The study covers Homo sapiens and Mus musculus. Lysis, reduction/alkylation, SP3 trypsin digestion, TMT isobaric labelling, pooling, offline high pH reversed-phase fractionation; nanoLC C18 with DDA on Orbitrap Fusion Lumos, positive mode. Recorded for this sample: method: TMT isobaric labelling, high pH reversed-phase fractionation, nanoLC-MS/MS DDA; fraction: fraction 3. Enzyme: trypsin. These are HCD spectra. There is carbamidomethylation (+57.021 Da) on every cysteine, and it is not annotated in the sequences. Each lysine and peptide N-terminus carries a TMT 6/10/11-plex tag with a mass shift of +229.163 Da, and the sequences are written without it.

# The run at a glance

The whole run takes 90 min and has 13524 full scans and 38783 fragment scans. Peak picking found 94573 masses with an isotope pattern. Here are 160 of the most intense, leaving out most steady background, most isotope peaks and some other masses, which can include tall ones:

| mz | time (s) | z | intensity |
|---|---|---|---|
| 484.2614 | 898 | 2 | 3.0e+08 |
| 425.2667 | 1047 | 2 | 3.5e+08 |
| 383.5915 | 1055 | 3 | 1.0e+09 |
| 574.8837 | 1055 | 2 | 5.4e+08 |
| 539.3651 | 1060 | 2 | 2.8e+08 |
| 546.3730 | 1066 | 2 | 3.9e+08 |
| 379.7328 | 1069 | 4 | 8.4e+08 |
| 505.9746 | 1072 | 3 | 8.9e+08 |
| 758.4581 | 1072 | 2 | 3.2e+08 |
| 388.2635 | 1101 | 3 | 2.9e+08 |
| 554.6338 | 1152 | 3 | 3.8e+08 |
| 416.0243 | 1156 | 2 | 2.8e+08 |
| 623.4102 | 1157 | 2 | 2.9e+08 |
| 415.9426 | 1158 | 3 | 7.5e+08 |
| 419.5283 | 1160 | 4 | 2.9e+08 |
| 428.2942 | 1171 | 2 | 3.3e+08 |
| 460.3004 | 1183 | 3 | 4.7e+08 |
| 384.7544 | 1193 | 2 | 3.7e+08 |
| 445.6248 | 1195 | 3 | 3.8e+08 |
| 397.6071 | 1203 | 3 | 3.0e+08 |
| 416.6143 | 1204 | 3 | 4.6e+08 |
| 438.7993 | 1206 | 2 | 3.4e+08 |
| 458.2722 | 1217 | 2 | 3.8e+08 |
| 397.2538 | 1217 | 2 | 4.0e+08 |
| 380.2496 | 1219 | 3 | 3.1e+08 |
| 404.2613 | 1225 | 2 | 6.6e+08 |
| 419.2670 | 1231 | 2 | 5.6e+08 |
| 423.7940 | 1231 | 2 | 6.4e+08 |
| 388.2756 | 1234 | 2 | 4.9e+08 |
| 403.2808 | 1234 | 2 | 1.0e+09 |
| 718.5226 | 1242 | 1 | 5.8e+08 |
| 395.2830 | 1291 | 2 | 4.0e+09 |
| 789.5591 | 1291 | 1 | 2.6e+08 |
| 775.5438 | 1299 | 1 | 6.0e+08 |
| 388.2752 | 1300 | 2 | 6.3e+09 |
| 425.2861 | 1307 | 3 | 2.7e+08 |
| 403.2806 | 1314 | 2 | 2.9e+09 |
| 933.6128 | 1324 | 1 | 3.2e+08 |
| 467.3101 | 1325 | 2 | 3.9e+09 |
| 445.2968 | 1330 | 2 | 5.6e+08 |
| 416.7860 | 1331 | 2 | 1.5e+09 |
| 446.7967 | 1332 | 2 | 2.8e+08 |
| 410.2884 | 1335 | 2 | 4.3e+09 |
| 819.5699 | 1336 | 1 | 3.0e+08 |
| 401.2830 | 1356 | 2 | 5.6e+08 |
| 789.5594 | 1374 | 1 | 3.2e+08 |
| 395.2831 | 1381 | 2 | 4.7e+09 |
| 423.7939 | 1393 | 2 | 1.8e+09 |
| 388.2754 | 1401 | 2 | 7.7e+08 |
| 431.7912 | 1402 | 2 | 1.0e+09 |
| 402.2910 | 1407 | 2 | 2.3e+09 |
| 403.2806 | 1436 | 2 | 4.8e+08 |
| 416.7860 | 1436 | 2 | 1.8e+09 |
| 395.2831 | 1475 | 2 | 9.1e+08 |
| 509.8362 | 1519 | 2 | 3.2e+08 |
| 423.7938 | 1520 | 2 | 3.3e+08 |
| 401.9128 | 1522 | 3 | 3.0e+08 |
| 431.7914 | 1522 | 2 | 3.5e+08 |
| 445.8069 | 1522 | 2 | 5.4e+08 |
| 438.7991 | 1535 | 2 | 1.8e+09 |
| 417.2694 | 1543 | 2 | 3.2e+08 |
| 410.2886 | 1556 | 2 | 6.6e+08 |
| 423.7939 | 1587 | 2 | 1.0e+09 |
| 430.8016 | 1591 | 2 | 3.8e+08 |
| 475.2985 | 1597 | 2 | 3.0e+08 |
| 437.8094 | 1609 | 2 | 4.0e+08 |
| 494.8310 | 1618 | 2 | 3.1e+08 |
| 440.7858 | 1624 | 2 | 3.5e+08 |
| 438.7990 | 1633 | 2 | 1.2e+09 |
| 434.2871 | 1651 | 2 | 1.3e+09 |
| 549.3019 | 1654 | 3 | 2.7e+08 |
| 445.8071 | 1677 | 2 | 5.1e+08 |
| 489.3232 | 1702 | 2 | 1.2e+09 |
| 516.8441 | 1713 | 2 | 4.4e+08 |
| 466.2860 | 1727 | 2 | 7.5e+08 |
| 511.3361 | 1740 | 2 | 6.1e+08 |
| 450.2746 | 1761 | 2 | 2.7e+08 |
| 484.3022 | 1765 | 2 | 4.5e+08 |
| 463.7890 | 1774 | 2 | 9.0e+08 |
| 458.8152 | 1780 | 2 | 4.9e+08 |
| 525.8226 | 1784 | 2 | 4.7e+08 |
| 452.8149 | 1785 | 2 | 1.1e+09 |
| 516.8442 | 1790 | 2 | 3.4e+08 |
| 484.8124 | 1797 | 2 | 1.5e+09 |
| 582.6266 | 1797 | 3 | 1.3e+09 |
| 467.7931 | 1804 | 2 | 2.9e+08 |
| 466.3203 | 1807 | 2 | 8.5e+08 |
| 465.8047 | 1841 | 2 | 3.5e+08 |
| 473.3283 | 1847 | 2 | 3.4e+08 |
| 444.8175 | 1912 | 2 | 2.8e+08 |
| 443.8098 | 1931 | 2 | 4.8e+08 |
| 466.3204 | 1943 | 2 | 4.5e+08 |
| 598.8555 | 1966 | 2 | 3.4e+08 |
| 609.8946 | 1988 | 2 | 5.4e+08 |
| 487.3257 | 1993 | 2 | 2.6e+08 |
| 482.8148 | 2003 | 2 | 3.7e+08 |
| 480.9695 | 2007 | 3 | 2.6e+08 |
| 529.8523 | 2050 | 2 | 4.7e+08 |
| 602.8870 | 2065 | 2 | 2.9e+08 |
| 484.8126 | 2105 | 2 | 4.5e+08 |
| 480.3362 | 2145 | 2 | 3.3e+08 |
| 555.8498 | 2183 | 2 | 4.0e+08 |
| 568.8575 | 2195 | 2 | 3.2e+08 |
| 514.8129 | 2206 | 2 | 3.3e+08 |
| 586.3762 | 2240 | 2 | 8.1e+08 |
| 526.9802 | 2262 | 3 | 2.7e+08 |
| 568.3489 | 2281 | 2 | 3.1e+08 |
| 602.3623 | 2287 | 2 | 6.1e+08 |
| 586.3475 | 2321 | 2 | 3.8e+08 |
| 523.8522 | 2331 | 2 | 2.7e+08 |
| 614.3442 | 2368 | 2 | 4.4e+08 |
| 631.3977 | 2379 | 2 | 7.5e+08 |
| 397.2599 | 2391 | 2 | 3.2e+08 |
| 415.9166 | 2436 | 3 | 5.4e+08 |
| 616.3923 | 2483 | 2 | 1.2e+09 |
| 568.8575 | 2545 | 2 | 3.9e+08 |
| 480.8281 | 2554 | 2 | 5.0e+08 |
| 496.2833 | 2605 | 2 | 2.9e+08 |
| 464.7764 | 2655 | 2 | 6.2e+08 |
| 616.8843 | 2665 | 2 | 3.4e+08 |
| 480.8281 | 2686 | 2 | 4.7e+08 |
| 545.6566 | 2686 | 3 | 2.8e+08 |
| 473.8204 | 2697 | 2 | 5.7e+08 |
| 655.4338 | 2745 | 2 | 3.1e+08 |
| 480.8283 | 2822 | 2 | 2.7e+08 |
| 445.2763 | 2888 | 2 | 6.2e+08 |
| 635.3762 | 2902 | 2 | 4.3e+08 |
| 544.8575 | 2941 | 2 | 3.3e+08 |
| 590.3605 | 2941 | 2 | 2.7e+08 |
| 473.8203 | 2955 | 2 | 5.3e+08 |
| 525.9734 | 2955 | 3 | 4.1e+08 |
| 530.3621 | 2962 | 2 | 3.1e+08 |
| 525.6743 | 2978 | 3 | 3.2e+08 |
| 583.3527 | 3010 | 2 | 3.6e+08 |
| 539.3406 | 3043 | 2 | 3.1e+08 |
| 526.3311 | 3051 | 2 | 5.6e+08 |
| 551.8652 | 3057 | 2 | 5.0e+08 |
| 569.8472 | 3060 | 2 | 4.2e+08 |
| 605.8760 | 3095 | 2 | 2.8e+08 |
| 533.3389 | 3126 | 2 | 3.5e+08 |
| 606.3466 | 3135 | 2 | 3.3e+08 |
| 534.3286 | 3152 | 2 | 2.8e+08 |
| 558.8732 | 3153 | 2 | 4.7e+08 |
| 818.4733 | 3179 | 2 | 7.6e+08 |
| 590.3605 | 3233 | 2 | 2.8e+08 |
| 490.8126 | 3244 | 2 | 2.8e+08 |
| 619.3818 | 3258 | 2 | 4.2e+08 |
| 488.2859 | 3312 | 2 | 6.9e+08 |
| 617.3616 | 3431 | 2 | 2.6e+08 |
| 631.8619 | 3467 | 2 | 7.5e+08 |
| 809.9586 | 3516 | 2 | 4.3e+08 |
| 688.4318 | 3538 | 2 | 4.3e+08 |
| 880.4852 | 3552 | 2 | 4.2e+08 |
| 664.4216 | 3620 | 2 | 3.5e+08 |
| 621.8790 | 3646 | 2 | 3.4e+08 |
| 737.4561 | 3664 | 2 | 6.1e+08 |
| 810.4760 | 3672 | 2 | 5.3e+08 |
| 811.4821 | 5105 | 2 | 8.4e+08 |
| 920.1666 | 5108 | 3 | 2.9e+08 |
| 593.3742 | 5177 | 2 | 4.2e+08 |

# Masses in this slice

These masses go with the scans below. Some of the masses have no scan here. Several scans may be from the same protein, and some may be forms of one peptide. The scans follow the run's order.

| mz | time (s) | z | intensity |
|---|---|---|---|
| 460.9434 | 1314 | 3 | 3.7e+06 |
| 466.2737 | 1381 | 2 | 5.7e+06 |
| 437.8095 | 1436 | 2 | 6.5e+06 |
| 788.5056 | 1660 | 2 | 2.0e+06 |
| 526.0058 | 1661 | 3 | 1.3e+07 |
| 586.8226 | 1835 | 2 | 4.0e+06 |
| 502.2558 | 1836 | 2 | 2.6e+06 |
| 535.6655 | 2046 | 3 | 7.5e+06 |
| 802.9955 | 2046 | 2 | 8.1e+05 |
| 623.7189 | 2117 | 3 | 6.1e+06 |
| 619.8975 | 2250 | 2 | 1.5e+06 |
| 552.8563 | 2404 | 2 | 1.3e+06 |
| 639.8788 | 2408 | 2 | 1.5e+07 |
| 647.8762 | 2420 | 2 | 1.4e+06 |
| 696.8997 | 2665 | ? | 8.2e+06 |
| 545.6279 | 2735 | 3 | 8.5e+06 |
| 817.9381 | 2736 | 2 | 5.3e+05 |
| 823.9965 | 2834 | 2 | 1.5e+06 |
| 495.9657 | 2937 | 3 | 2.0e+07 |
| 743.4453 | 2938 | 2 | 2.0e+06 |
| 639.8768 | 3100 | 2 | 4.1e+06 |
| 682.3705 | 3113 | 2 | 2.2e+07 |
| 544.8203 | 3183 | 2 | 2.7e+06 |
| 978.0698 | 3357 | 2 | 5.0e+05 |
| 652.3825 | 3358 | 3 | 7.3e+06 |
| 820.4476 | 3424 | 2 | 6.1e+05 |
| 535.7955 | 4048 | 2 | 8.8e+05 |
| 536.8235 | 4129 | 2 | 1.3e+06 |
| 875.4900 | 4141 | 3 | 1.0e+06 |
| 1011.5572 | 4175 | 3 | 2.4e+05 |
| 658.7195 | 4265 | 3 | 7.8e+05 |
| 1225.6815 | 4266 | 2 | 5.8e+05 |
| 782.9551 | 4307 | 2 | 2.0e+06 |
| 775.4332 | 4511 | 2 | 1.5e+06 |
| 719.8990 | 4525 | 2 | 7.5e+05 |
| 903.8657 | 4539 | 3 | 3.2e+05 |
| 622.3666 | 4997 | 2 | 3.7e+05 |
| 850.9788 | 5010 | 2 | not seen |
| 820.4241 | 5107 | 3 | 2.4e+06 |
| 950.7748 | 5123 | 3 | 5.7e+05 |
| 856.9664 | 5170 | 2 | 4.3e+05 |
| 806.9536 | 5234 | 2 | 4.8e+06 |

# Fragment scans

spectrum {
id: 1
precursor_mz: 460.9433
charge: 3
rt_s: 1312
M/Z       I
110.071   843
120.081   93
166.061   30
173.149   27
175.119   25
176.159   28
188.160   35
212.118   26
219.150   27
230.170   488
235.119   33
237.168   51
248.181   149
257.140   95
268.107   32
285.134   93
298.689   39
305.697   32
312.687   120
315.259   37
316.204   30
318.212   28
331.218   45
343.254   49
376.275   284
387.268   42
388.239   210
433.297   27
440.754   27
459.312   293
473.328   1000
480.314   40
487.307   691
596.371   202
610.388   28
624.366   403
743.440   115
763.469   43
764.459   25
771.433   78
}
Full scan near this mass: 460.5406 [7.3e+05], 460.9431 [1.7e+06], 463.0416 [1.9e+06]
Marked peaks: 376.275: y1 | 473.328: y2 | 237.168: y2^2+ | 610.388: y3 | 305.697: y3^2+ | 331.218: b1 | 388.239: b2 | 487.307: b3 | 624.366: b4 | 312.687: b4^2+ | 771.433: b5 | 459.312: a3 | 596.371: a4 | 743.440: a5 | 235.119: int. HP | 257.140: int. HF-CO | 285.134: int. HF | 110.071: Imm-H | 120.081: Imm-F | 230.170: intact tag
Plausible peptides:
* TGVHFHPK (confidence 99%)

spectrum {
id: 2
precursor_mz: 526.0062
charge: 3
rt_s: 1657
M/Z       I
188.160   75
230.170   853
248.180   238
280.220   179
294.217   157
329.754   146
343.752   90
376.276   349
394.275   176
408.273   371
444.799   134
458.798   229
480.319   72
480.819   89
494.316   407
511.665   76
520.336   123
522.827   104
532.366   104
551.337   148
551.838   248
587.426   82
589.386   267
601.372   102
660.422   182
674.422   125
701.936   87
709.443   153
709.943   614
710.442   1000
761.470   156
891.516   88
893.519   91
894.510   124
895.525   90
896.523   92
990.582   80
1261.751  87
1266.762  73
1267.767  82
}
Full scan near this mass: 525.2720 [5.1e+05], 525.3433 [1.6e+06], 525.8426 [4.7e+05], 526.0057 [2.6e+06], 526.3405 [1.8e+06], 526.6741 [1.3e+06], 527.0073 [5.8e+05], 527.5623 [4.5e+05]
Marked peaks: 376.276: y1 | 532.366: y3 | 589.386: y4 | 660.422: y5 | 761.470: y6 | 587.426: b1 | 294.217: b1^2+ | 343.752: b2^2+ | 408.273: b3^2+ | 458.798: b4^2+ | 494.316: b5^2+ | 522.827: b6^2+ | 551.337: b7^2+ | 520.336: precursor-NH3^3+ | 230.170: intact tag
Plausible peptides:
* KVETAGGVK (confidence 99%)

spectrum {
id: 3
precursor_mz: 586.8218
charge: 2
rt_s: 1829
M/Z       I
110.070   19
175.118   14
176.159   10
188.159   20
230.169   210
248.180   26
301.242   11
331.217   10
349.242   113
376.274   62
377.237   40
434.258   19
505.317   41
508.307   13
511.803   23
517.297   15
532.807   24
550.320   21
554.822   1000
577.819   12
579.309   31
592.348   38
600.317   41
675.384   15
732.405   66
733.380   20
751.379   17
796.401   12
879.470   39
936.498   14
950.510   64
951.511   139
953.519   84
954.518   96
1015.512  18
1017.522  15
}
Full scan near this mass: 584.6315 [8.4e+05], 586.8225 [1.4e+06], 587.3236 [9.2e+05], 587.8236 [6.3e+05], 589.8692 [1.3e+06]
Marked peaks: -
Plausible peptides: unidentified

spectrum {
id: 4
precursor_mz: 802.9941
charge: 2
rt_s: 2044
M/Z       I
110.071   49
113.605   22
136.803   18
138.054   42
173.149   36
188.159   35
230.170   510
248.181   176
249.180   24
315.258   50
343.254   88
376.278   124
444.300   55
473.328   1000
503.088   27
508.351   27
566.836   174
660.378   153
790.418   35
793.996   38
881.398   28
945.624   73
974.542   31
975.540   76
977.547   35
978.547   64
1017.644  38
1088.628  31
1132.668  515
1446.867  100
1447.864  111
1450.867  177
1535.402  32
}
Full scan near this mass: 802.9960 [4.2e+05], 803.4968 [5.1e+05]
Marked peaks: 376.278: y1 | 473.328: y2 | 945.624: y4 | 343.254: b1 | 444.300: b2 | 660.378: b4 | 1017.644: b5 | 1132.668: b6 | 566.836: b6^2+ | 315.258: a1 | 793.996: precursor-H2O^2+ | 230.170: intact tag
Plausible peptides:
* LTTDKDPK (confidence 99%)

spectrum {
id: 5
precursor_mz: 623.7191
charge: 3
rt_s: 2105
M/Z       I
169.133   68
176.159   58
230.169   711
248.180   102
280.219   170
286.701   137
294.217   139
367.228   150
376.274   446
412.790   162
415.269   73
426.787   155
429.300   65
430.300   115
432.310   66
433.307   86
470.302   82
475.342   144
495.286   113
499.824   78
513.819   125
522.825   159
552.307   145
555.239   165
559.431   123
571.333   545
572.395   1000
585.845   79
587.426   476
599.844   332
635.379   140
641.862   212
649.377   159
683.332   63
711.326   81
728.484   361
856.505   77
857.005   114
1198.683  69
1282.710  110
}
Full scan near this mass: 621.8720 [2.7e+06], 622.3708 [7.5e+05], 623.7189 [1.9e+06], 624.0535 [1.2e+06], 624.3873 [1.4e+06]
Marked peaks: 376.274: y1 | 475.342: y2 | 572.395: y3 | 286.701: y3^2+ | 728.484: y5 | 1282.710: y11 | 641.862: y11^2+ | 587.426: b1 | 294.217: b1^2+ | 426.787: b4^2+ | 470.302: b5^2+ | 513.819: b6^2+ | 571.333: b7^2+ | 1198.683: b8 | 599.844: b8^2+ | 649.377: b9^2+ | 559.431: a1 | 555.239: int. PPASSN(deam) | 230.169: intact tag
Plausible peptides:
* KPPASSN(deam)GVPVK (confidence 99%)

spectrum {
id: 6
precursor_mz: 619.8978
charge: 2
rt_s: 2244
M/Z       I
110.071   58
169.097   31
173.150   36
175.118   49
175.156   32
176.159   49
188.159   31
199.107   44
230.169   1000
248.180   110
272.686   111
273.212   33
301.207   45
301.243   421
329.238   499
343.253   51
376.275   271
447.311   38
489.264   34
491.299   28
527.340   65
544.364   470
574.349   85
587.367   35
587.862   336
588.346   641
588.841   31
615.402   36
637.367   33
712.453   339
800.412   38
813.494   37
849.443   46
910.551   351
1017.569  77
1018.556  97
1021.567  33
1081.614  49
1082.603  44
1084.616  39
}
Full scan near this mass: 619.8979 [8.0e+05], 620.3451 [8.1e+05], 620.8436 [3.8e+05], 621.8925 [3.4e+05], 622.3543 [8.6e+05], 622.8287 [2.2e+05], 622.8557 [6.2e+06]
Marked peaks: 376.275: y1 | 447.311: y2 | 544.364: y3 | 615.402: y4 | 712.453: y5 | 813.494: y6 | 910.551: y7 | 329.238: b1 | 527.340: b3 | 301.243: a1 | 169.097: int. PA | 199.107: int. PT | 230.169: intact tag
Plausible peptides:
* VPTPAPAK (confidence 99%)

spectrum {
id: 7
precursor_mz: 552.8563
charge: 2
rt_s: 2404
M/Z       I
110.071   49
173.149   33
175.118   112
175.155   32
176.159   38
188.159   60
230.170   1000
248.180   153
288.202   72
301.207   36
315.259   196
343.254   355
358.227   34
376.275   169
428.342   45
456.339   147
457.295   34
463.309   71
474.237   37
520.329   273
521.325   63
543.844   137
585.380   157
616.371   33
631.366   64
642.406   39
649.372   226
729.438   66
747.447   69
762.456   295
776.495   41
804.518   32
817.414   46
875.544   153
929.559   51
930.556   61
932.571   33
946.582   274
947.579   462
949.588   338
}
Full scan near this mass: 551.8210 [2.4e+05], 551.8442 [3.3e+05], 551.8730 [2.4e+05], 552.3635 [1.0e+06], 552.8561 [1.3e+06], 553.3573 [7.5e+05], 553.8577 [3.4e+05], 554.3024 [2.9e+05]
Marked peaks: -
Plausible peptides: no confident match

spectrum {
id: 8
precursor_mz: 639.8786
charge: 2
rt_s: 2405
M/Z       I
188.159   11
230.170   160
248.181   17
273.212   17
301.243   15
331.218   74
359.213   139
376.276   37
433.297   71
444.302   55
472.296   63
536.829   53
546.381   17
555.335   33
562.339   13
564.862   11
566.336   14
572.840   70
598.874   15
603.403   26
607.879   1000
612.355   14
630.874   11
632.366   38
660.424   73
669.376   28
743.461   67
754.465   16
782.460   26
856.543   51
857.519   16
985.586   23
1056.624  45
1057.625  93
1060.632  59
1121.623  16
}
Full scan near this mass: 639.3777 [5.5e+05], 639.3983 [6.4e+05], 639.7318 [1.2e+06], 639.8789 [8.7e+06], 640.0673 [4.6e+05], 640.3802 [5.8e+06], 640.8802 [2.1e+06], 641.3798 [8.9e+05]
Marked peaks: 376.276: y1 | 433.297: y2 | 546.381: y3 | 603.403: y4 | 660.424: y5 | 359.213: b1 | 472.296: b2 | 743.461: y6-CH4SO | 856.543: y7-CH4SO | 555.335: b3-CH4SO | 612.355: b4-CH4SO | 669.376: b5-CH4SO | 782.460: b6-CH4SO | 331.218: a1 | 444.302: a2 | 607.879: precursor-CH4SO^2+ | 630.874: precursor-H2O^2+ | 230.170: intact tag
Plausible peptides:
* ELM(ox)GGIGK (confidence 99%)

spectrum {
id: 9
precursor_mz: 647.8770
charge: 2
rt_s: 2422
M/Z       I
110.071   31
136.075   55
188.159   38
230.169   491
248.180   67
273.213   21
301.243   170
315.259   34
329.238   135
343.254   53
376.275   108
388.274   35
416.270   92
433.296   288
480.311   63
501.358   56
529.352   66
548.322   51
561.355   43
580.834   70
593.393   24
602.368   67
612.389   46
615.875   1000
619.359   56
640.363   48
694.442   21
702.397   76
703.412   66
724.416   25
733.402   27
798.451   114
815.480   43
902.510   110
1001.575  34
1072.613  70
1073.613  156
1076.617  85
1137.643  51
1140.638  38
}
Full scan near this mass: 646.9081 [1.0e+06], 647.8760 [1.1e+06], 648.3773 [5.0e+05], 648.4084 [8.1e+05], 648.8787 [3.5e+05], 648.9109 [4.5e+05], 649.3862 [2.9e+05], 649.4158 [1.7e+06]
Marked peaks: 376.275: y1 | 433.296: y2 | 548.322: y3 | 619.359: y4 | 329.238: b1 | 416.270: b2 | 529.352: b3 | 702.397: y5-CH4SO | 815.480: y6-CH4SO | 902.510: y7-CH4SO | 612.389: b4-CH4SO | 798.451: b6-CH4SO | 301.243: a1 | 388.274: a2 | 501.358: a3 | 615.875: precursor-CH4SO^2+ | 230.169: intact tag
Plausible peptides:
* VSLM(ox)ADGK (confidence 99%)

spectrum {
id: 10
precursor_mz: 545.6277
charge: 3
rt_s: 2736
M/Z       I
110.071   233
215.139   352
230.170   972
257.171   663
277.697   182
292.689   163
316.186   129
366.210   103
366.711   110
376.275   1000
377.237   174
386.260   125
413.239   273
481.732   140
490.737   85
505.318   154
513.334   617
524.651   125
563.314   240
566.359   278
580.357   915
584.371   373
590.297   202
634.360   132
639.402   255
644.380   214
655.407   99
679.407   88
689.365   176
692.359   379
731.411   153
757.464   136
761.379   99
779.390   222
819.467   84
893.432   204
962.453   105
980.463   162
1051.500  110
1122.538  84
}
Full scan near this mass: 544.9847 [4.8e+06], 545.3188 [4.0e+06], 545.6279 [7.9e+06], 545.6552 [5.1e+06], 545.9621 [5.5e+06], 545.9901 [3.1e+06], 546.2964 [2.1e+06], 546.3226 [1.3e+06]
Marked peaks: 376.275: y1 | 513.334: y2 | 257.171: y2^2+ | 584.371: y3 | 292.689: y3^2+ | 655.407: y4 | 377.237: b1 | 563.314: b2 | 692.359: b3 | 779.390: b4 | 893.432: b5 | 980.463: b6 | 1051.500: b7 | 1122.538: b8 | 566.359: y3-H2O | 761.379: b4-H2O | 962.453: b6-H2O | 110.071: Imm-H | 230.170: intact tag
Plausible peptides:
* FWESNSAAHK (confidence 99%)

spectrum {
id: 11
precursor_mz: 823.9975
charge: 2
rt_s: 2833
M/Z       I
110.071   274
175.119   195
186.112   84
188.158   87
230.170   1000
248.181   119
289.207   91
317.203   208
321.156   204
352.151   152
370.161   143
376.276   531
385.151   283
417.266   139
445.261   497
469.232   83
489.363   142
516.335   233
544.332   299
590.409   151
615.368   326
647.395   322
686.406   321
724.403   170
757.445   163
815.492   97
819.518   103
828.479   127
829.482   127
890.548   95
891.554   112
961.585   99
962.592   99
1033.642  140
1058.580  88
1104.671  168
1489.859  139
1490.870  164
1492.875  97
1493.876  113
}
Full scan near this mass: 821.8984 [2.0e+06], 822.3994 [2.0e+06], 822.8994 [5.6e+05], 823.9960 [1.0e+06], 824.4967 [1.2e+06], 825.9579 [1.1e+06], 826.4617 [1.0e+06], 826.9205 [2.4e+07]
Marked peaks: 376.276: y1 | 489.363: y2 | 590.409: y3 | 819.518: y5 | 890.548: y6 | 961.585: y7 | 317.203: b1 | 445.261: b2 | 544.332: b3 | 615.368: b4 | 686.406: b5 | 757.445: b6 | 828.479: b7 | 289.207: a1 | 417.266: a2 | 516.335: a3 | 815.492: precursor-NH3^2+ | 230.170: intact tag | 829.482: b7 M+1 | 962.592: y7 M+1
Plausible peptides:
* SQVAAAATQTLK (confidence 99%)

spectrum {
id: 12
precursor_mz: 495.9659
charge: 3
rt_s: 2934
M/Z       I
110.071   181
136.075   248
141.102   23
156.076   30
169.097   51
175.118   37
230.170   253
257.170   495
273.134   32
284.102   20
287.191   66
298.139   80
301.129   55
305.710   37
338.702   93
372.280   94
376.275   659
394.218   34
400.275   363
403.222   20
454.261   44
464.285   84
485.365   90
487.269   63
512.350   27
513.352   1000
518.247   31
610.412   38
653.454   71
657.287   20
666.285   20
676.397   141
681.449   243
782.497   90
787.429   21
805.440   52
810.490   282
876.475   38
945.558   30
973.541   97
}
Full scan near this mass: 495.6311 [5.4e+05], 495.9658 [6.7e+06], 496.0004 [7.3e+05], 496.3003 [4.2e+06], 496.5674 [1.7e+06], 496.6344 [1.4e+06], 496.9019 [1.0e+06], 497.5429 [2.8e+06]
Marked peaks: 376.275: y1 | 257.170: y2^2+ | 676.397: y3 | 338.702: y3^2+ | 805.440: y4 | 403.222: y4^2+ | 876.475: y5 | 487.269: y6^2+ | 287.191: b1 | 400.275: b2 | 610.412: b4 | 681.449: b5 | 810.490: b6 | 787.429: y4-H2O | 394.218: y4-H2O^2+ | 372.280: a2 | 485.365: a3 | 653.454: a5 | 782.497: a6 | 141.102: int. PA-CO | 169.097: int. PA | 273.134: int. YH-CO | 298.139: int. PAE | 301.129: int. YH | 110.071: Imm-H | 136.075: Imm-Y | 230.170: intact tag
Plausible peptides:
* GLLPAEYHK (confidence 99%)

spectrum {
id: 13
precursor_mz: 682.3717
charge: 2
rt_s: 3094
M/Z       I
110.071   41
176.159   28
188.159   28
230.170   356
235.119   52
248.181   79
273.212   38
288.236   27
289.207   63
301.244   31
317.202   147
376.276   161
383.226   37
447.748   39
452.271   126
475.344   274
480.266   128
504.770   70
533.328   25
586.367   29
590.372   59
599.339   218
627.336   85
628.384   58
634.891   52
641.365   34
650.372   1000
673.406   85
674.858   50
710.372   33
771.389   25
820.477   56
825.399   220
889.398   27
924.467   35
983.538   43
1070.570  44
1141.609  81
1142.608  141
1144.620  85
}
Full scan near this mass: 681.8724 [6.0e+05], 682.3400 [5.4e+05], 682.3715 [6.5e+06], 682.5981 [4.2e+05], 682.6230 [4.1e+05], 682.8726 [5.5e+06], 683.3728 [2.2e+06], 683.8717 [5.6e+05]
Marked peaks: 376.276: y1 | 475.344: y2 | 590.372: y3 | 317.202: b1 | 480.266: b2 | 627.336: b3 | 889.398: b5 | 673.406: y4-CH4SO | 820.477: y5-CH4SO | 983.538: y6-CH4SO | 710.372: b4-CH4SO | 825.399: b5-CH4SO | 924.467: b6-CH4SO | 289.207: a1 | 452.271: a2 | 599.339: a3 | 650.372: precursor-CH4SO^2+ | 230.170: intact tag
Plausible peptides:
* SYFM(ox)DVK (confidence 99%)

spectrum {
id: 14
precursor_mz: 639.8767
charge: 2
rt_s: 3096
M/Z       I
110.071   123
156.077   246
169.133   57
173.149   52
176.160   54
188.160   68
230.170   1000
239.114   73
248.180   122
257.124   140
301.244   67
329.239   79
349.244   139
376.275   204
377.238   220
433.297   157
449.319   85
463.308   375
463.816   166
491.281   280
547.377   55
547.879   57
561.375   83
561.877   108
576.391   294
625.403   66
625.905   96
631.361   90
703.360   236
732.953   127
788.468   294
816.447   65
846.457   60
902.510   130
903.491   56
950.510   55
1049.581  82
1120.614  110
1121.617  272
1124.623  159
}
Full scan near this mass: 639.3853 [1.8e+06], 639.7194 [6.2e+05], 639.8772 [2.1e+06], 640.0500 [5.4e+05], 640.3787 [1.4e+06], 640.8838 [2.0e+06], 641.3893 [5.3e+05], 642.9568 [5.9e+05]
Compared with scan 9, the neutral mass is about 16.00 Da lighter. Recurring here: scan 9's b1, y1 and y2.
Marked peaks: 376.275: y1 | 433.297: y2 | 950.510: y7 | 329.239: b1 | 846.457: b6 | 301.244: a1 | 631.361: precursor-NH3^2+ | 230.170: intact tag
Plausible peptides:
* VSLMADGK (confidence 70%)
* FNPDLSK (confidence 10%)
* another sequence or form (confidence 20%)
Another sequence also explains some of the peaks.

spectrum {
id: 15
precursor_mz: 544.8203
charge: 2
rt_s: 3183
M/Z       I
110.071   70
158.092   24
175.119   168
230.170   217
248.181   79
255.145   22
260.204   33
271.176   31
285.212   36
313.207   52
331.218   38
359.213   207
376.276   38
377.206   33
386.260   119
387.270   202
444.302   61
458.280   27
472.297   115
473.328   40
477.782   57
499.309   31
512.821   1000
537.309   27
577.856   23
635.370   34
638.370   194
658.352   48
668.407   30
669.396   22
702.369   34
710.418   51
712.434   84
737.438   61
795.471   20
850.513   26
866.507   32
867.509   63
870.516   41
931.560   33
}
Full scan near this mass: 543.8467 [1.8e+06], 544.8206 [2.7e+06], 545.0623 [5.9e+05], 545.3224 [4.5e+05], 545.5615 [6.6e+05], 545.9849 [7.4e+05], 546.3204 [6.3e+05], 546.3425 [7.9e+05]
Marked peaks: 175.119: y1 | 387.270: y3 | 712.434: y6 | 377.206: b1 | 702.369: b4 | 158.092: y1-NH3 | 271.176: y2-NH3 | 638.370: b4-CH4SO | 737.438: b5-CH4SO | 512.821: precursor-CH4SO^2+ | 230.170: intact tag
Plausible peptides:
* M(ox)PLDVLR (confidence 90%)

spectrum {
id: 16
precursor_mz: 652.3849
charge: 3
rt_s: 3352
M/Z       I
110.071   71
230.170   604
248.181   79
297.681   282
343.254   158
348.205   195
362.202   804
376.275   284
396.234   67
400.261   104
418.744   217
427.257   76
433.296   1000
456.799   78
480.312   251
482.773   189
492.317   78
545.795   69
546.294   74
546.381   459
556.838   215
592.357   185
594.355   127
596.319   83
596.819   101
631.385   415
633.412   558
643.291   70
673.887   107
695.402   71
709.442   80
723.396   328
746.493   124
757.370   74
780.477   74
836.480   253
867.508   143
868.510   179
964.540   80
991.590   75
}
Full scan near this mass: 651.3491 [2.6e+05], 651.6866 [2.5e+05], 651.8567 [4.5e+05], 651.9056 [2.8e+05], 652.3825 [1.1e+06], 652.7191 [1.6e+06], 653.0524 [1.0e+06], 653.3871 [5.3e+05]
Marked peaks: 376.275: y1 | 433.296: y2 | 546.381: y3 | 633.412: y4 | 746.493: y5 | 991.590: y8 | 343.254: b1 | 480.312: b2 | 594.355: b3 | 297.681: b3^2+ | 723.396: b4 | 362.202: b4^2+ | 836.480: b5 | 418.744: b5^2+ | 964.540: b6 | 482.773: b6^2+ | 545.795: b8-H2O^2+ | 596.319: b9-H2O^2+ | 695.402: a4 | 110.071: Imm-H | 230.170: intact tag | 546.294: b8-H2O^2+ M+1 | 596.819: b9-H2O^2+ M+1
Plausible peptides:
* LHNELQSGTLSLGK (confidence 99%)

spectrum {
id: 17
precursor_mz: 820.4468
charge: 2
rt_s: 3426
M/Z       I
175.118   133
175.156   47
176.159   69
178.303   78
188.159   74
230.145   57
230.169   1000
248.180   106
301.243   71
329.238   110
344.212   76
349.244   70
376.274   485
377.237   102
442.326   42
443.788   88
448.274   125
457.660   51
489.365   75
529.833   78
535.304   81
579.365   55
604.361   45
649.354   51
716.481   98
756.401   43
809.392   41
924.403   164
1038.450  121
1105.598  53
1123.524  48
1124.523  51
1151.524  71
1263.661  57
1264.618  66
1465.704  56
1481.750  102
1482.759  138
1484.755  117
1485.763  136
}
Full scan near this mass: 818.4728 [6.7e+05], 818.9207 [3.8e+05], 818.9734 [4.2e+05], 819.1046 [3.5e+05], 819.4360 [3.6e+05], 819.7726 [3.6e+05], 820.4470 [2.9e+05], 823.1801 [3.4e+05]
Marked peaks: 376.274: y1 | 489.365: y2 | 716.481: y4 | 1105.598: y8 | 1263.661: y10 | 377.237: b1 | 448.274: b2 | 535.304: b3 | 649.354: b5 | 809.392: b6 | 924.403: b7 | 1038.450: b8 | 1151.524: b9 | 1264.618: b10 | 349.244: a1 | 230.169: intact tag
Plausible peptides:
* FASGGCDNLIK (confidence 99%)

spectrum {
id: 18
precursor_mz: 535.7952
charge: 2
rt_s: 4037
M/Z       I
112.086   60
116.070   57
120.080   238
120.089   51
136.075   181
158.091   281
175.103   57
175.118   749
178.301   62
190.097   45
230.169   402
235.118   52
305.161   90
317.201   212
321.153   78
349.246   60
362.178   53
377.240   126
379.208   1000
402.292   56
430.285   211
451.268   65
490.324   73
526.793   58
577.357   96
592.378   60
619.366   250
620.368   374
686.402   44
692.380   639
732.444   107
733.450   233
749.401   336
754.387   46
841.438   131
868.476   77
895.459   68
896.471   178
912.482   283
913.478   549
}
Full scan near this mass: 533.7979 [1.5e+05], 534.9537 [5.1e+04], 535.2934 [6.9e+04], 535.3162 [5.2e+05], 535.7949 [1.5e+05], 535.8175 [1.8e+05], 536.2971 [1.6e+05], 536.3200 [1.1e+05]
Marked peaks: 175.118: y1 | 379.208: y3 | 321.153: y5^2+ | 754.387: y6 | 317.201: b1 | 430.285: b2 | 577.357: b3 | 692.380: b4 | 749.401: b5 | 896.471: b6 | 158.091: y1-NH3 | 305.161: y2-NH3 | 362.178: y3-NH3 | 402.292: a2 | 868.476: a6 | 526.793: precursor-H2O^2+ | 112.086: Imm-R-NH3 | 120.080: Imm-F | 230.169: intact tag
Plausible peptides:
* SIFDGFR (confidence 99%)

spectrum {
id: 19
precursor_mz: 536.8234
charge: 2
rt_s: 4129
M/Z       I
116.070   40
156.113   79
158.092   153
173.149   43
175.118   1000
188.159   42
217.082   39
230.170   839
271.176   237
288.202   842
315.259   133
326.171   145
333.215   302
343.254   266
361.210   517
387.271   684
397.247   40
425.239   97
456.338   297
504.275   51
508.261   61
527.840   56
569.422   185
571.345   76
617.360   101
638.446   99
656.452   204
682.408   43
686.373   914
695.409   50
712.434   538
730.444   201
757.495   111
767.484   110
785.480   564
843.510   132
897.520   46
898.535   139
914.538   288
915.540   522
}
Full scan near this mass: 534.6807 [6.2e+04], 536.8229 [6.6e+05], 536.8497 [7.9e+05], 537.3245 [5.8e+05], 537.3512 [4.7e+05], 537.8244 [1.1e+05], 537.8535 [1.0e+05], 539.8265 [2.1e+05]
Relative to scan 15, the neutral mass is about 15.99 Da lighter. Recurring here: scan 15's y1, y3 and y6. Moved by the same mass: scan 15's b1 to 361.210, b4 to 686.373.
Marked peaks: 175.118: y1 | 288.202: y2 | 387.271: y3 | 712.434: y6 | 361.210: b1 | 571.345: b3 | 686.373: b4 | 158.092: y1-NH3 | 271.176: y2-NH3 | 695.409: y6-NH3 | 333.215: a1 | 326.171: int. PLD | 425.239: int. PLDV | 230.170: intact tag
Plausible peptides:
* MPLDVLR (confidence 99%)

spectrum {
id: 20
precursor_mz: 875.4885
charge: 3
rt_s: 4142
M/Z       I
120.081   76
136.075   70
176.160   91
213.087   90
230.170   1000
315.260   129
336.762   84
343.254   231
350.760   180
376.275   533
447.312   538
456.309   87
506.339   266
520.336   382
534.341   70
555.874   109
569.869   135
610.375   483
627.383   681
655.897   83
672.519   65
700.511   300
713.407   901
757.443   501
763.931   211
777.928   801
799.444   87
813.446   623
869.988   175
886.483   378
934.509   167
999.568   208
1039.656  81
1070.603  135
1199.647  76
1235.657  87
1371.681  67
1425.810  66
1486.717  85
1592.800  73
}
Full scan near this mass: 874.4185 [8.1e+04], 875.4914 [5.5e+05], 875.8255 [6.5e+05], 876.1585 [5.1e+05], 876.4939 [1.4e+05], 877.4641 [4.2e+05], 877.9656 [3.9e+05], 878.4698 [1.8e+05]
Marked peaks: 376.275: y1 | 447.312: y2 | 610.375: y3 | 757.443: y4 | 886.483: y5 | 999.568: y6 | 1070.603: y7 | 1199.647: y8 | 1486.717: y11 | 343.254: b1 | 700.511: b2 | 350.760: b2^2+ | 456.309: b5^2+ | 1039.656: b6 | 520.336: b6^2+ | 569.869: b7^2+ | 627.383: b8^2+ | 655.897: b9^2+ | 1425.810: b10 | 713.407: b10^2+ | 777.928: b11^2+ | 813.446: b12^2+ | 869.988: b13^2+ | 934.509: b14^2+ | 315.260: a1 | 672.519: a2 | 120.081: Imm-F | 136.075: Imm-Y | 230.170: intact tag
Plausible peptides:
* LKPGGQVDGDEALEFYAK (confidence 99%)

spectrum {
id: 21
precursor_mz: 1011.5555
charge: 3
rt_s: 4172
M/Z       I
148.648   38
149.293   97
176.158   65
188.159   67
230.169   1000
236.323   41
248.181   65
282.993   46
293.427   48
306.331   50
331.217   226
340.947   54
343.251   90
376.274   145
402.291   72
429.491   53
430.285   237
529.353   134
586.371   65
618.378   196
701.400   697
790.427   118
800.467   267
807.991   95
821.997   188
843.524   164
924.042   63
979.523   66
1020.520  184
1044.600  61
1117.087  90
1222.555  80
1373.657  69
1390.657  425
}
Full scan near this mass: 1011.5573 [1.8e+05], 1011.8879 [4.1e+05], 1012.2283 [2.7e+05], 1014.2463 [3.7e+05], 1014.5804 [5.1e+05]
Marked peaks: 376.274: y1 | 618.378: y3 | 790.427: y5 | 1020.520: y7 | 1222.555: y9 | 1390.657: y11 | 1117.087: y16^2+ | 331.217: b1 | 430.285: b2 | 529.353: b3 | 586.371: b4 | 701.400: b5 | 800.467: b6 | 1044.600: b8 | 821.997: b11^2+ | 402.291: a2 | 843.524: int. PFQLK | 230.169: intact tag
Plausible peptides:
* TVVGDVPFQLKPASDTEGDQNK (confidence 99%)

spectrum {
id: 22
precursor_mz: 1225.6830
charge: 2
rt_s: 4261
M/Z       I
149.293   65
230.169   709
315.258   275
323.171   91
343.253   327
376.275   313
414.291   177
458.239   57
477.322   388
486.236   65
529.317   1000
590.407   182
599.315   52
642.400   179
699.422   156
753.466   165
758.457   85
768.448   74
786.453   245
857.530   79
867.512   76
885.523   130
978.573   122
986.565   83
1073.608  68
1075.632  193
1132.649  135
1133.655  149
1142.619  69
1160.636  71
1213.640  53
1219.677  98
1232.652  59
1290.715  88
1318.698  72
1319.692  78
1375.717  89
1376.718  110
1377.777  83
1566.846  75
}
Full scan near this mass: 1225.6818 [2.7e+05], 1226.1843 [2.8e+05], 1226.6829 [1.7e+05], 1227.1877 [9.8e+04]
Marked peaks: 376.275: y1 | 477.322: y2 | 590.407: y3 | 753.466: y4 | 978.573: y6 | 1075.632: y7 | 1132.649: y8 | 1219.677: y9 | 1290.715: y10 | 343.253: b1 | 414.291: b2 | 529.317: b3 | 642.400: b4 | 699.422: b5 | 786.453: b6 | 885.523: b7 | 986.565: b8 | 1073.608: b9 | 1160.636: b10 | 1318.698: b12 | 1375.717: b13 | 768.448: b6-H2O | 867.512: b7-H2O | 1142.619: b10-H2O | 1213.640: b11-H2O | 315.258: a1 | 758.457: a6 | 857.530: a7 | 323.171: int. PPQ | 486.236: int. PPQY | 599.315: int. PPQYI | 230.169: intact tag | 1133.655: y8 M+1 | 1319.692: b12 M+1 | 1376.718: b13 M+1
Plausible peptides:
* IADIGSVTSSASGPPQYITK (confidence 99%)

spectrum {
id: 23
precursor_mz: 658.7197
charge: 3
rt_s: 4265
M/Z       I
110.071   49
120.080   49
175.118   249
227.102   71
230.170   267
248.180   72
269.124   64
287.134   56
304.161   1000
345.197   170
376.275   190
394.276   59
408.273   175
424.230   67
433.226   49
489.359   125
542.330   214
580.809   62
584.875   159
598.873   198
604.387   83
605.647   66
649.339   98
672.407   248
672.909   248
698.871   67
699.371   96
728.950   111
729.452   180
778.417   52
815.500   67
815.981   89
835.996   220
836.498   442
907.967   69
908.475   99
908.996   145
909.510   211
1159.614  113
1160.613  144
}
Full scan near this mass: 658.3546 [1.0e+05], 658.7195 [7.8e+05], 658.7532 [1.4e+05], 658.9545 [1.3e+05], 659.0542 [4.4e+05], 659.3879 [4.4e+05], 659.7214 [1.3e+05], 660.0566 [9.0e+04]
Marked peaks: 175.118: y1 | 304.161: y2 | 1159.614: y10 | 345.197: b1 | 408.273: b3^2+ | 542.330: b6^2+ | 598.873: b7^2+ | 672.407: b8^2+ | 728.950: b9^2+ | 835.996: b11^2+ | 287.134: y2-NH3 | 269.124: int. PGN | 120.080: Imm-F | 230.170: intact tag | 672.909: b8^2+ M+1 | 729.452: b9^2+ M+1 | 836.498: b11^2+ M+1 | 1160.613: y10 M+1
Plausible peptides:
* DLKPGNIFLVDER (confidence 99%)

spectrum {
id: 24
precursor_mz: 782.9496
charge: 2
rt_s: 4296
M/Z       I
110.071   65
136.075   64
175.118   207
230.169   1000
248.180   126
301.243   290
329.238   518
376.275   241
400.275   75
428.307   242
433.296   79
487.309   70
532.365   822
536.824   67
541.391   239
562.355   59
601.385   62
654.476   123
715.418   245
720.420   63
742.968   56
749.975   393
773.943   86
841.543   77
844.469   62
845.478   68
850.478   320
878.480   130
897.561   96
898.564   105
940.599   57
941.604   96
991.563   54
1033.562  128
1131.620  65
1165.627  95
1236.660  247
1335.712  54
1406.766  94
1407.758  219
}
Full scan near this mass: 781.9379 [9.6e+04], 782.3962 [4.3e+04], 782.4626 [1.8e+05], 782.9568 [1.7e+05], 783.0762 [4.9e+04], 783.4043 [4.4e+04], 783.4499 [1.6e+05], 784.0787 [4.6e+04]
Marked peaks: 175.118: y1 | 850.478: y8 | 1165.627: y11 | 1236.660: y12 | 329.238: b1 | 400.275: b2 | 487.309: b3 | 715.418: b5 | 878.480: b6 | 991.563: b7 | 1131.620: b9-H2O | 301.243: a1 | 773.943: precursor-H2O^2+ | 136.075: Imm-Y | 230.169: intact tag
Plausible peptides:
* VASLDYLGTVAAR (confidence 99%)

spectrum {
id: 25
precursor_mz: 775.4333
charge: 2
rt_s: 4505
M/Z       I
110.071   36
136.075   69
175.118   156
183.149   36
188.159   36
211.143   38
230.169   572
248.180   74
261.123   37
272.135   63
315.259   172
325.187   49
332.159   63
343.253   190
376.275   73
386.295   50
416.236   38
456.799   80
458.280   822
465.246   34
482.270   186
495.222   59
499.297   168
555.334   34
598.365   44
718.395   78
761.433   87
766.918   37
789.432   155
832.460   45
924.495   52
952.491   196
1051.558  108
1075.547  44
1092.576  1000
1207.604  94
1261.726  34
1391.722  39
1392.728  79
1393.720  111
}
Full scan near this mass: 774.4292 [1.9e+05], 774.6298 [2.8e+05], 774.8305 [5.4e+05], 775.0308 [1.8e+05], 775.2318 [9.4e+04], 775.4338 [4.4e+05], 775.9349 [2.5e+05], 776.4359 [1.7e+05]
Marked peaks: 175.118: y1 | 499.297: y4 | 598.365: y5 | 761.433: y6 | 832.460: y7 | 1092.576: y9 | 1207.604: y10 | 343.253: b1 | 458.280: b2 | 555.334: b3 | 718.395: b4 | 789.432: b5 | 952.491: b6 | 1051.558: b7 | 272.135: y2-NH3 | 482.270: y4-NH3 | 1075.547: y9-NH3 | 315.259: a1 | 924.495: a6 | 766.918: precursor-NH3^2+ | 183.149: int. PL-CO | 211.143: int. PL | 261.123: int. PY | 325.187: int. PLN | 332.159: int. PYA | 495.222: int. PYAY | 136.075: Imm-Y | 230.169: intact tag
Plausible peptides:
* LDPYAYVPLNR (confidence 99%)

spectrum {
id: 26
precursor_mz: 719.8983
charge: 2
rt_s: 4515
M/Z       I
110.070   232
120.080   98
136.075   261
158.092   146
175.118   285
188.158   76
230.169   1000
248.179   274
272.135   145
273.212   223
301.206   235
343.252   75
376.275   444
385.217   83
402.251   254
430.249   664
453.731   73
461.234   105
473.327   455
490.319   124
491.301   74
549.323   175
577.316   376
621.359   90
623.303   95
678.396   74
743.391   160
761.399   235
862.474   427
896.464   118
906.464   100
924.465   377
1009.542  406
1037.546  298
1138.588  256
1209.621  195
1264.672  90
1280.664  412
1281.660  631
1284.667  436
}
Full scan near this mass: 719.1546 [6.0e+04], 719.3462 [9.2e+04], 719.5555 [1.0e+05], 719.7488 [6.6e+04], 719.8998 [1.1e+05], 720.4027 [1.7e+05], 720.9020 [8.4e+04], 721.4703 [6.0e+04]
Marked peaks: 175.118: y1 | 678.396: y6 | 862.474: y8 | 1009.542: y9 | 1138.588: y10 | 301.206: b1 | 430.249: b2 | 577.316: b3 | 761.399: b5 | 924.465: b6 | 1037.546: b7 | 1264.672: b10 | 158.092: y1-NH3 | 272.135: y3-NH3 | 385.217: y4-NH3 | 743.391: b5-H2O | 273.212: a1 | 549.323: a3 | 896.464: a6 | 461.234: int. PSYL | 120.080: Imm-F | 136.075: Imm-Y | 230.169: intact tag
Plausible peptides:
* AEFPSYLLGGR (confidence 99%)

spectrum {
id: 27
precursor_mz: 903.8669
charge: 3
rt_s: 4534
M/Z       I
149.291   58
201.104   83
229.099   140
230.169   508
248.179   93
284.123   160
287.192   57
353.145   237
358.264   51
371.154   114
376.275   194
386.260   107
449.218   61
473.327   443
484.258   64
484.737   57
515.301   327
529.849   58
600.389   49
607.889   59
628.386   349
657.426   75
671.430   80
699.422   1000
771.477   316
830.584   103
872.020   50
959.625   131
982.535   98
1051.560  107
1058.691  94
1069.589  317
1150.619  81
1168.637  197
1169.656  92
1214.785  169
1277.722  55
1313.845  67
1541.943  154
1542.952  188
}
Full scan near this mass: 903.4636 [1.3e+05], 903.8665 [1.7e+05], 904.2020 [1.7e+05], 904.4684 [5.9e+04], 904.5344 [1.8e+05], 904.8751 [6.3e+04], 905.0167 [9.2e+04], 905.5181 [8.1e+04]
Marked peaks: -
Plausible peptides: not identified

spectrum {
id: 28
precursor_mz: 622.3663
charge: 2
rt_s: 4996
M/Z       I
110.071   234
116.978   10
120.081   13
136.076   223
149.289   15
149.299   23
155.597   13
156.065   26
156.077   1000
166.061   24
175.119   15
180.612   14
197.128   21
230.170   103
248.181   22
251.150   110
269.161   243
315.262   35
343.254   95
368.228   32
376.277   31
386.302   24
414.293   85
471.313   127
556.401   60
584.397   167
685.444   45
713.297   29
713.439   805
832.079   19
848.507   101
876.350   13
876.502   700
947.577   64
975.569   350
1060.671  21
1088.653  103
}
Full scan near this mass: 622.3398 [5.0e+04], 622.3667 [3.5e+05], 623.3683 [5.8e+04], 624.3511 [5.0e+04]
Marked peaks: 156.077: y1 | 269.161: y2 | 368.228: y3 | 343.254: b1 | 414.293: b2 | 471.313: b3 | 584.397: b4 | 713.439: b5 | 876.502: b6 | 975.569: b7 | 1088.653: b8 | 251.150: y2-H2O | 315.262: a1 | 556.401: a4 | 685.444: a5 | 848.507: a6 | 947.577: a7 | 110.071: Imm-H | 136.076: Imm-Y | 230.170: intact tag
Plausible peptides:
* LAGLEYVLH (confidence 99%)

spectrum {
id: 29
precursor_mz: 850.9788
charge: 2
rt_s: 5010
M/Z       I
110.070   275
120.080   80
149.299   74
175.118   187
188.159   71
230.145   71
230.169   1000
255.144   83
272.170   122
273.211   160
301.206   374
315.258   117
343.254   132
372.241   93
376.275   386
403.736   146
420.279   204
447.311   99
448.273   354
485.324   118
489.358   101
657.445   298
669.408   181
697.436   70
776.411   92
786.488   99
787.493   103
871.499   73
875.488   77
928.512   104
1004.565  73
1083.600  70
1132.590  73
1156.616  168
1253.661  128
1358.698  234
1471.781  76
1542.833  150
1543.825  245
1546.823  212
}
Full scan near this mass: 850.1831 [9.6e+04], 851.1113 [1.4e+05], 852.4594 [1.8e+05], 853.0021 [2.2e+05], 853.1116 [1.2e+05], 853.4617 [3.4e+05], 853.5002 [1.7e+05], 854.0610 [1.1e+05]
Marked peaks: 175.118: y1 | 272.170: y2 | 697.436: y6 | 1083.600: y10 | 1358.698: y13 | 343.254: b1 | 776.411: b6 | 875.488: b7 | 1132.590: b9 | 255.144: y2-NH3 | 315.258: a1 | 230.169: intact tag
Plausible peptides:
* IGSMTGVEQALLPR (confidence 99%)

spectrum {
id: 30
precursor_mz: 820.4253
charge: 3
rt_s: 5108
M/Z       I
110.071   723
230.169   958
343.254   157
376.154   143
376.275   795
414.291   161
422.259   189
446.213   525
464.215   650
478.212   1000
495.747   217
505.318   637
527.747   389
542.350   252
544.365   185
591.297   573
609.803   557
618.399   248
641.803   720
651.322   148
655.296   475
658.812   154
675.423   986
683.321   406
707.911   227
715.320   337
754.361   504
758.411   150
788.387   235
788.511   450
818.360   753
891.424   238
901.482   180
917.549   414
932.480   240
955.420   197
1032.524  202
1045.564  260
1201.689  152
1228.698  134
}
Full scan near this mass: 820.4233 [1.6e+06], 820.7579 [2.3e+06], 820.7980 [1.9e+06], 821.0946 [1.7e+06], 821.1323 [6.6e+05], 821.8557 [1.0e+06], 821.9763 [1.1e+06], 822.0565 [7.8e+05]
Marked peaks: 376.275: y1 | 505.318: y2 | 618.399: y3 | 675.423: y4 | 788.511: y5 | 917.549: y6 | 655.296: b3 | 818.360: b4 | 955.420: b5 | 478.212: b5^2+ | 527.747: b6^2+ | 641.803: b8^2+ | 715.320: b9^2+ | 1228.698: y9-CH4SO | 591.297: b3-CH4SO | 754.361: b4-CH4SO | 891.424: b5-CH4SO | 376.154: int. LDM(ox) | 110.071: Imm-H | 230.169: intact tag
Plausible peptides:
* M(ox)YDYHVLDM(ox)IELGIEK (confidence 99%)

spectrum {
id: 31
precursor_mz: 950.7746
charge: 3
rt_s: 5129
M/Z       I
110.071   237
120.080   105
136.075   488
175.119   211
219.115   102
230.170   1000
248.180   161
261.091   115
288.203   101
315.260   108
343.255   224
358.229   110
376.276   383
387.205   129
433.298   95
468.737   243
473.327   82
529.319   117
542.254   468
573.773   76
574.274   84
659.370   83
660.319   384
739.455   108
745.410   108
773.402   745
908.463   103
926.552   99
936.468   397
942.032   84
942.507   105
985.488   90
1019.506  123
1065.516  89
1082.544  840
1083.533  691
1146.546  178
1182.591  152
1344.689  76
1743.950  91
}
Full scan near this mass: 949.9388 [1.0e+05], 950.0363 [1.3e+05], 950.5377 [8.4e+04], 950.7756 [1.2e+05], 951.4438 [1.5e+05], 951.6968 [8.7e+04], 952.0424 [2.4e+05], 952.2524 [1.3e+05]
Marked peaks: 175.119: y1 | 288.203: y2 | 659.370: y5 | 1146.546: y10 | 573.773: y10^2+ | 660.319: b4 | 773.402: b5 | 936.468: b6 | 985.488: y9-CH4SO | 1082.544: y10-CH4SO | 1019.506: b7-CH4SO | 745.410: a5 | 110.071: Imm-H | 120.080: Imm-F | 136.075: Imm-Y | 230.170: intact tag | 574.274: y10^2+ M+1
Plausible peptides:
* DNSNLYM(ox)VMEYVPGGEM(ox)FSHLR (confidence 85%)
* another sequence or form (confidence 15%)

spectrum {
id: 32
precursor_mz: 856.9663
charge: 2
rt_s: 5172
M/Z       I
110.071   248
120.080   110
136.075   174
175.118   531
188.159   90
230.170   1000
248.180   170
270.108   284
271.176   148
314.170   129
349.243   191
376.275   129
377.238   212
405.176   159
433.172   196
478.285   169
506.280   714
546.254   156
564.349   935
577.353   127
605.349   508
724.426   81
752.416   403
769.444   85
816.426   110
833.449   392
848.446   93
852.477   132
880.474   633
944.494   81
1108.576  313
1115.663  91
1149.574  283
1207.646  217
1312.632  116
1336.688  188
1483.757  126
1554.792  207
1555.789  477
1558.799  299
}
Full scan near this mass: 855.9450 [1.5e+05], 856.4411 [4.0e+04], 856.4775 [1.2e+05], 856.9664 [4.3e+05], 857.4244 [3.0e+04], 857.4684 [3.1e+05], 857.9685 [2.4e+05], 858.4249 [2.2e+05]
Marked peaks: 175.118: y1 | 564.349: y4 | 833.449: y7 | 1108.576: y9 | 1207.646: y10 | 1336.688: y11 | 377.238: b1 | 506.280: b2 | 605.349: b3 | 752.416: b4 | 880.474: b5 | 1149.574: b8 | 1312.632: b9 | 271.176: y2-NH3 | 816.426: y7-NH3 | 349.243: a1 | 478.285: a2 | 577.353: a3 | 724.426: a4 | 852.477: a5 | 848.446: precursor-NH3^2+ | 270.108: int. PGD | 433.172: int. PGDY | 546.254: int. PGDYI | 120.080: Imm-F | 136.075: Imm-Y | 230.170: intact tag
Plausible peptides:
* FEVFQPGDYIIR (confidence 99%)

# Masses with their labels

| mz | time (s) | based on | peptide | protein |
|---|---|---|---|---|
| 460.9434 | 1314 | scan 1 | TGVHFHPK | Nipbl |
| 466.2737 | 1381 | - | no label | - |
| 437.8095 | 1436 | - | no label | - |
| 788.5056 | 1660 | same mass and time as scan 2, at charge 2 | KVETAGGVK | Afap1 |
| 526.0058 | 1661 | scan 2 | KVETAGGVK | Afap1 |
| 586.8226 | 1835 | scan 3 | no label | - |
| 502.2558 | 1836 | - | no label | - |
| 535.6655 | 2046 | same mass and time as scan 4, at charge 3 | LTTDKDPK | Zfp91 |
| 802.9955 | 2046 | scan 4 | LTTDKDPK | Zfp91 |
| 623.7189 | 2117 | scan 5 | KPPASSN(deam)GVPVK | Afap1 |
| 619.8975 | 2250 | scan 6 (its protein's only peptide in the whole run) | VPTPAPAK | Plppr3 (rests on one peptide) |
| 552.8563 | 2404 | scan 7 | no label | - |
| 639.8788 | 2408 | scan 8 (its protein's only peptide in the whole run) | ELM(ox)GGIGK | Romo1 (rests on one peptide) |
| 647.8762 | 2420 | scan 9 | VSLM(ox)ADGK | Zfp91 |
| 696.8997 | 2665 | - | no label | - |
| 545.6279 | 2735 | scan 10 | FWESNSAAHK | Rrp12 |
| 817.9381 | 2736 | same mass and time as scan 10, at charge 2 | FWESNSAAHK | Rrp12 |
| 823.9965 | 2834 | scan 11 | SQVAAAATQTLK | Rrp12 |
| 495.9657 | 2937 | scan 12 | GLLPAEYHK | Rrp12 |
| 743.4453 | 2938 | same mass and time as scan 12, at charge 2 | GLLPAEYHK | Rrp12 |
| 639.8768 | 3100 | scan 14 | VSLMADGK (uncertain) | Zfp91, if the peptide is right |
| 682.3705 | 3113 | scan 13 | SYFM(ox)DVK | Rps27 (or a close relative) |
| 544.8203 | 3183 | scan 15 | M(ox)PLDVLR | Rab12 |
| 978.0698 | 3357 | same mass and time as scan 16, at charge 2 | LHNELQSGTLSLGK | Rrp12 |
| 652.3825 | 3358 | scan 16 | LHNELQSGTLSLGK | Rrp12 |
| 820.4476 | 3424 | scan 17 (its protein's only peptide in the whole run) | FASGGCDNLIK | Sec13 (rests on one peptide) |
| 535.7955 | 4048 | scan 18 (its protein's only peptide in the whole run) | SIFDGFR | Ubxn7 (rests on one peptide) |
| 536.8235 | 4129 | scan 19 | MPLDVLR | Rab12 |
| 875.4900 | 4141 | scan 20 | LKPGGQVDGDEALEFYAK | Itpr1 |
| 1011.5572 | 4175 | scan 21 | TVVGDVPFQLKPASDTEGDQNK | Pcdh7 |
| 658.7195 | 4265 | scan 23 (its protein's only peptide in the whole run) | DLKPGNIFLVDER | Eif2ak2 (rests on one peptide) |
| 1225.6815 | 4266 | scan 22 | IADIGSVTSSASGPPQYITK | Rrp12 |
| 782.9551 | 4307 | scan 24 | VASLDYLGTVAAR | Nipbl |
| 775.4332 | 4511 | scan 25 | LDPYAYVPLNR | Rrp12 |
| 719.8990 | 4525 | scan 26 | AEFPSYLLGGR | Nipbl |
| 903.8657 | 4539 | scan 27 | no label | - |
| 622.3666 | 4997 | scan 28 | LAGLEYVLH | Rpf2 |
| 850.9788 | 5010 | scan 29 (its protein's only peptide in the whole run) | IGSMTGVEQALLPR | Slc4a2 (rests on one peptide) |
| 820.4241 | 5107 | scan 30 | M(ox)YDYHVLDM(ox)IELGIEK | Rpf2 |
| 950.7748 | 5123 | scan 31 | DNSNLYM(ox)VMEYVPGGEM(ox)FSHLR | Prkacb (or a close relative) |
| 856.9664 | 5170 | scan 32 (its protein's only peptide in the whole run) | FEVFQPGDYIIR | Hcn4 (or a close relative) (rests on one peptide) |
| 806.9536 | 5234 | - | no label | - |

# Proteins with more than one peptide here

- Scans 1, 24 and 26: 3 peptides of Nipped-B-like protein (Nipbl, Q6KCD5). These scans cover residues 933-943, 1601-1613 and 2578-2585 of its 2798 residues.
- Scans 2 and 5: 2 peptides of Actin filament-associated protein 1 (Afap1, Q80YS6). These scans cover residues 516-527 and 537-545 of its 731 residues.
- Scans 4 and 9: 2 peptides of E3 ubiquitin-protein ligase ZFP91 (Zfp91, Q62511). These scans cover residues 122-129 and 528-535 of its 572 residues. Scan 14 may belong here too.
- Scans 10, 11, 12, 16, 22 and 25: 6 peptides of RRP12-like protein (Rrp12, Q6P5B0). These scans cover residues 58-71, 113-122, 430-441, 452-471, 1023-1031 and 1245-1255 of its 1295 residues.
- Scans 28 and 30: 2 peptides of Ribosome production factor 2 homolog (Rpf2, Q9JJ80). These scans cover residues 108-123 and 177-185 of its 306 residues.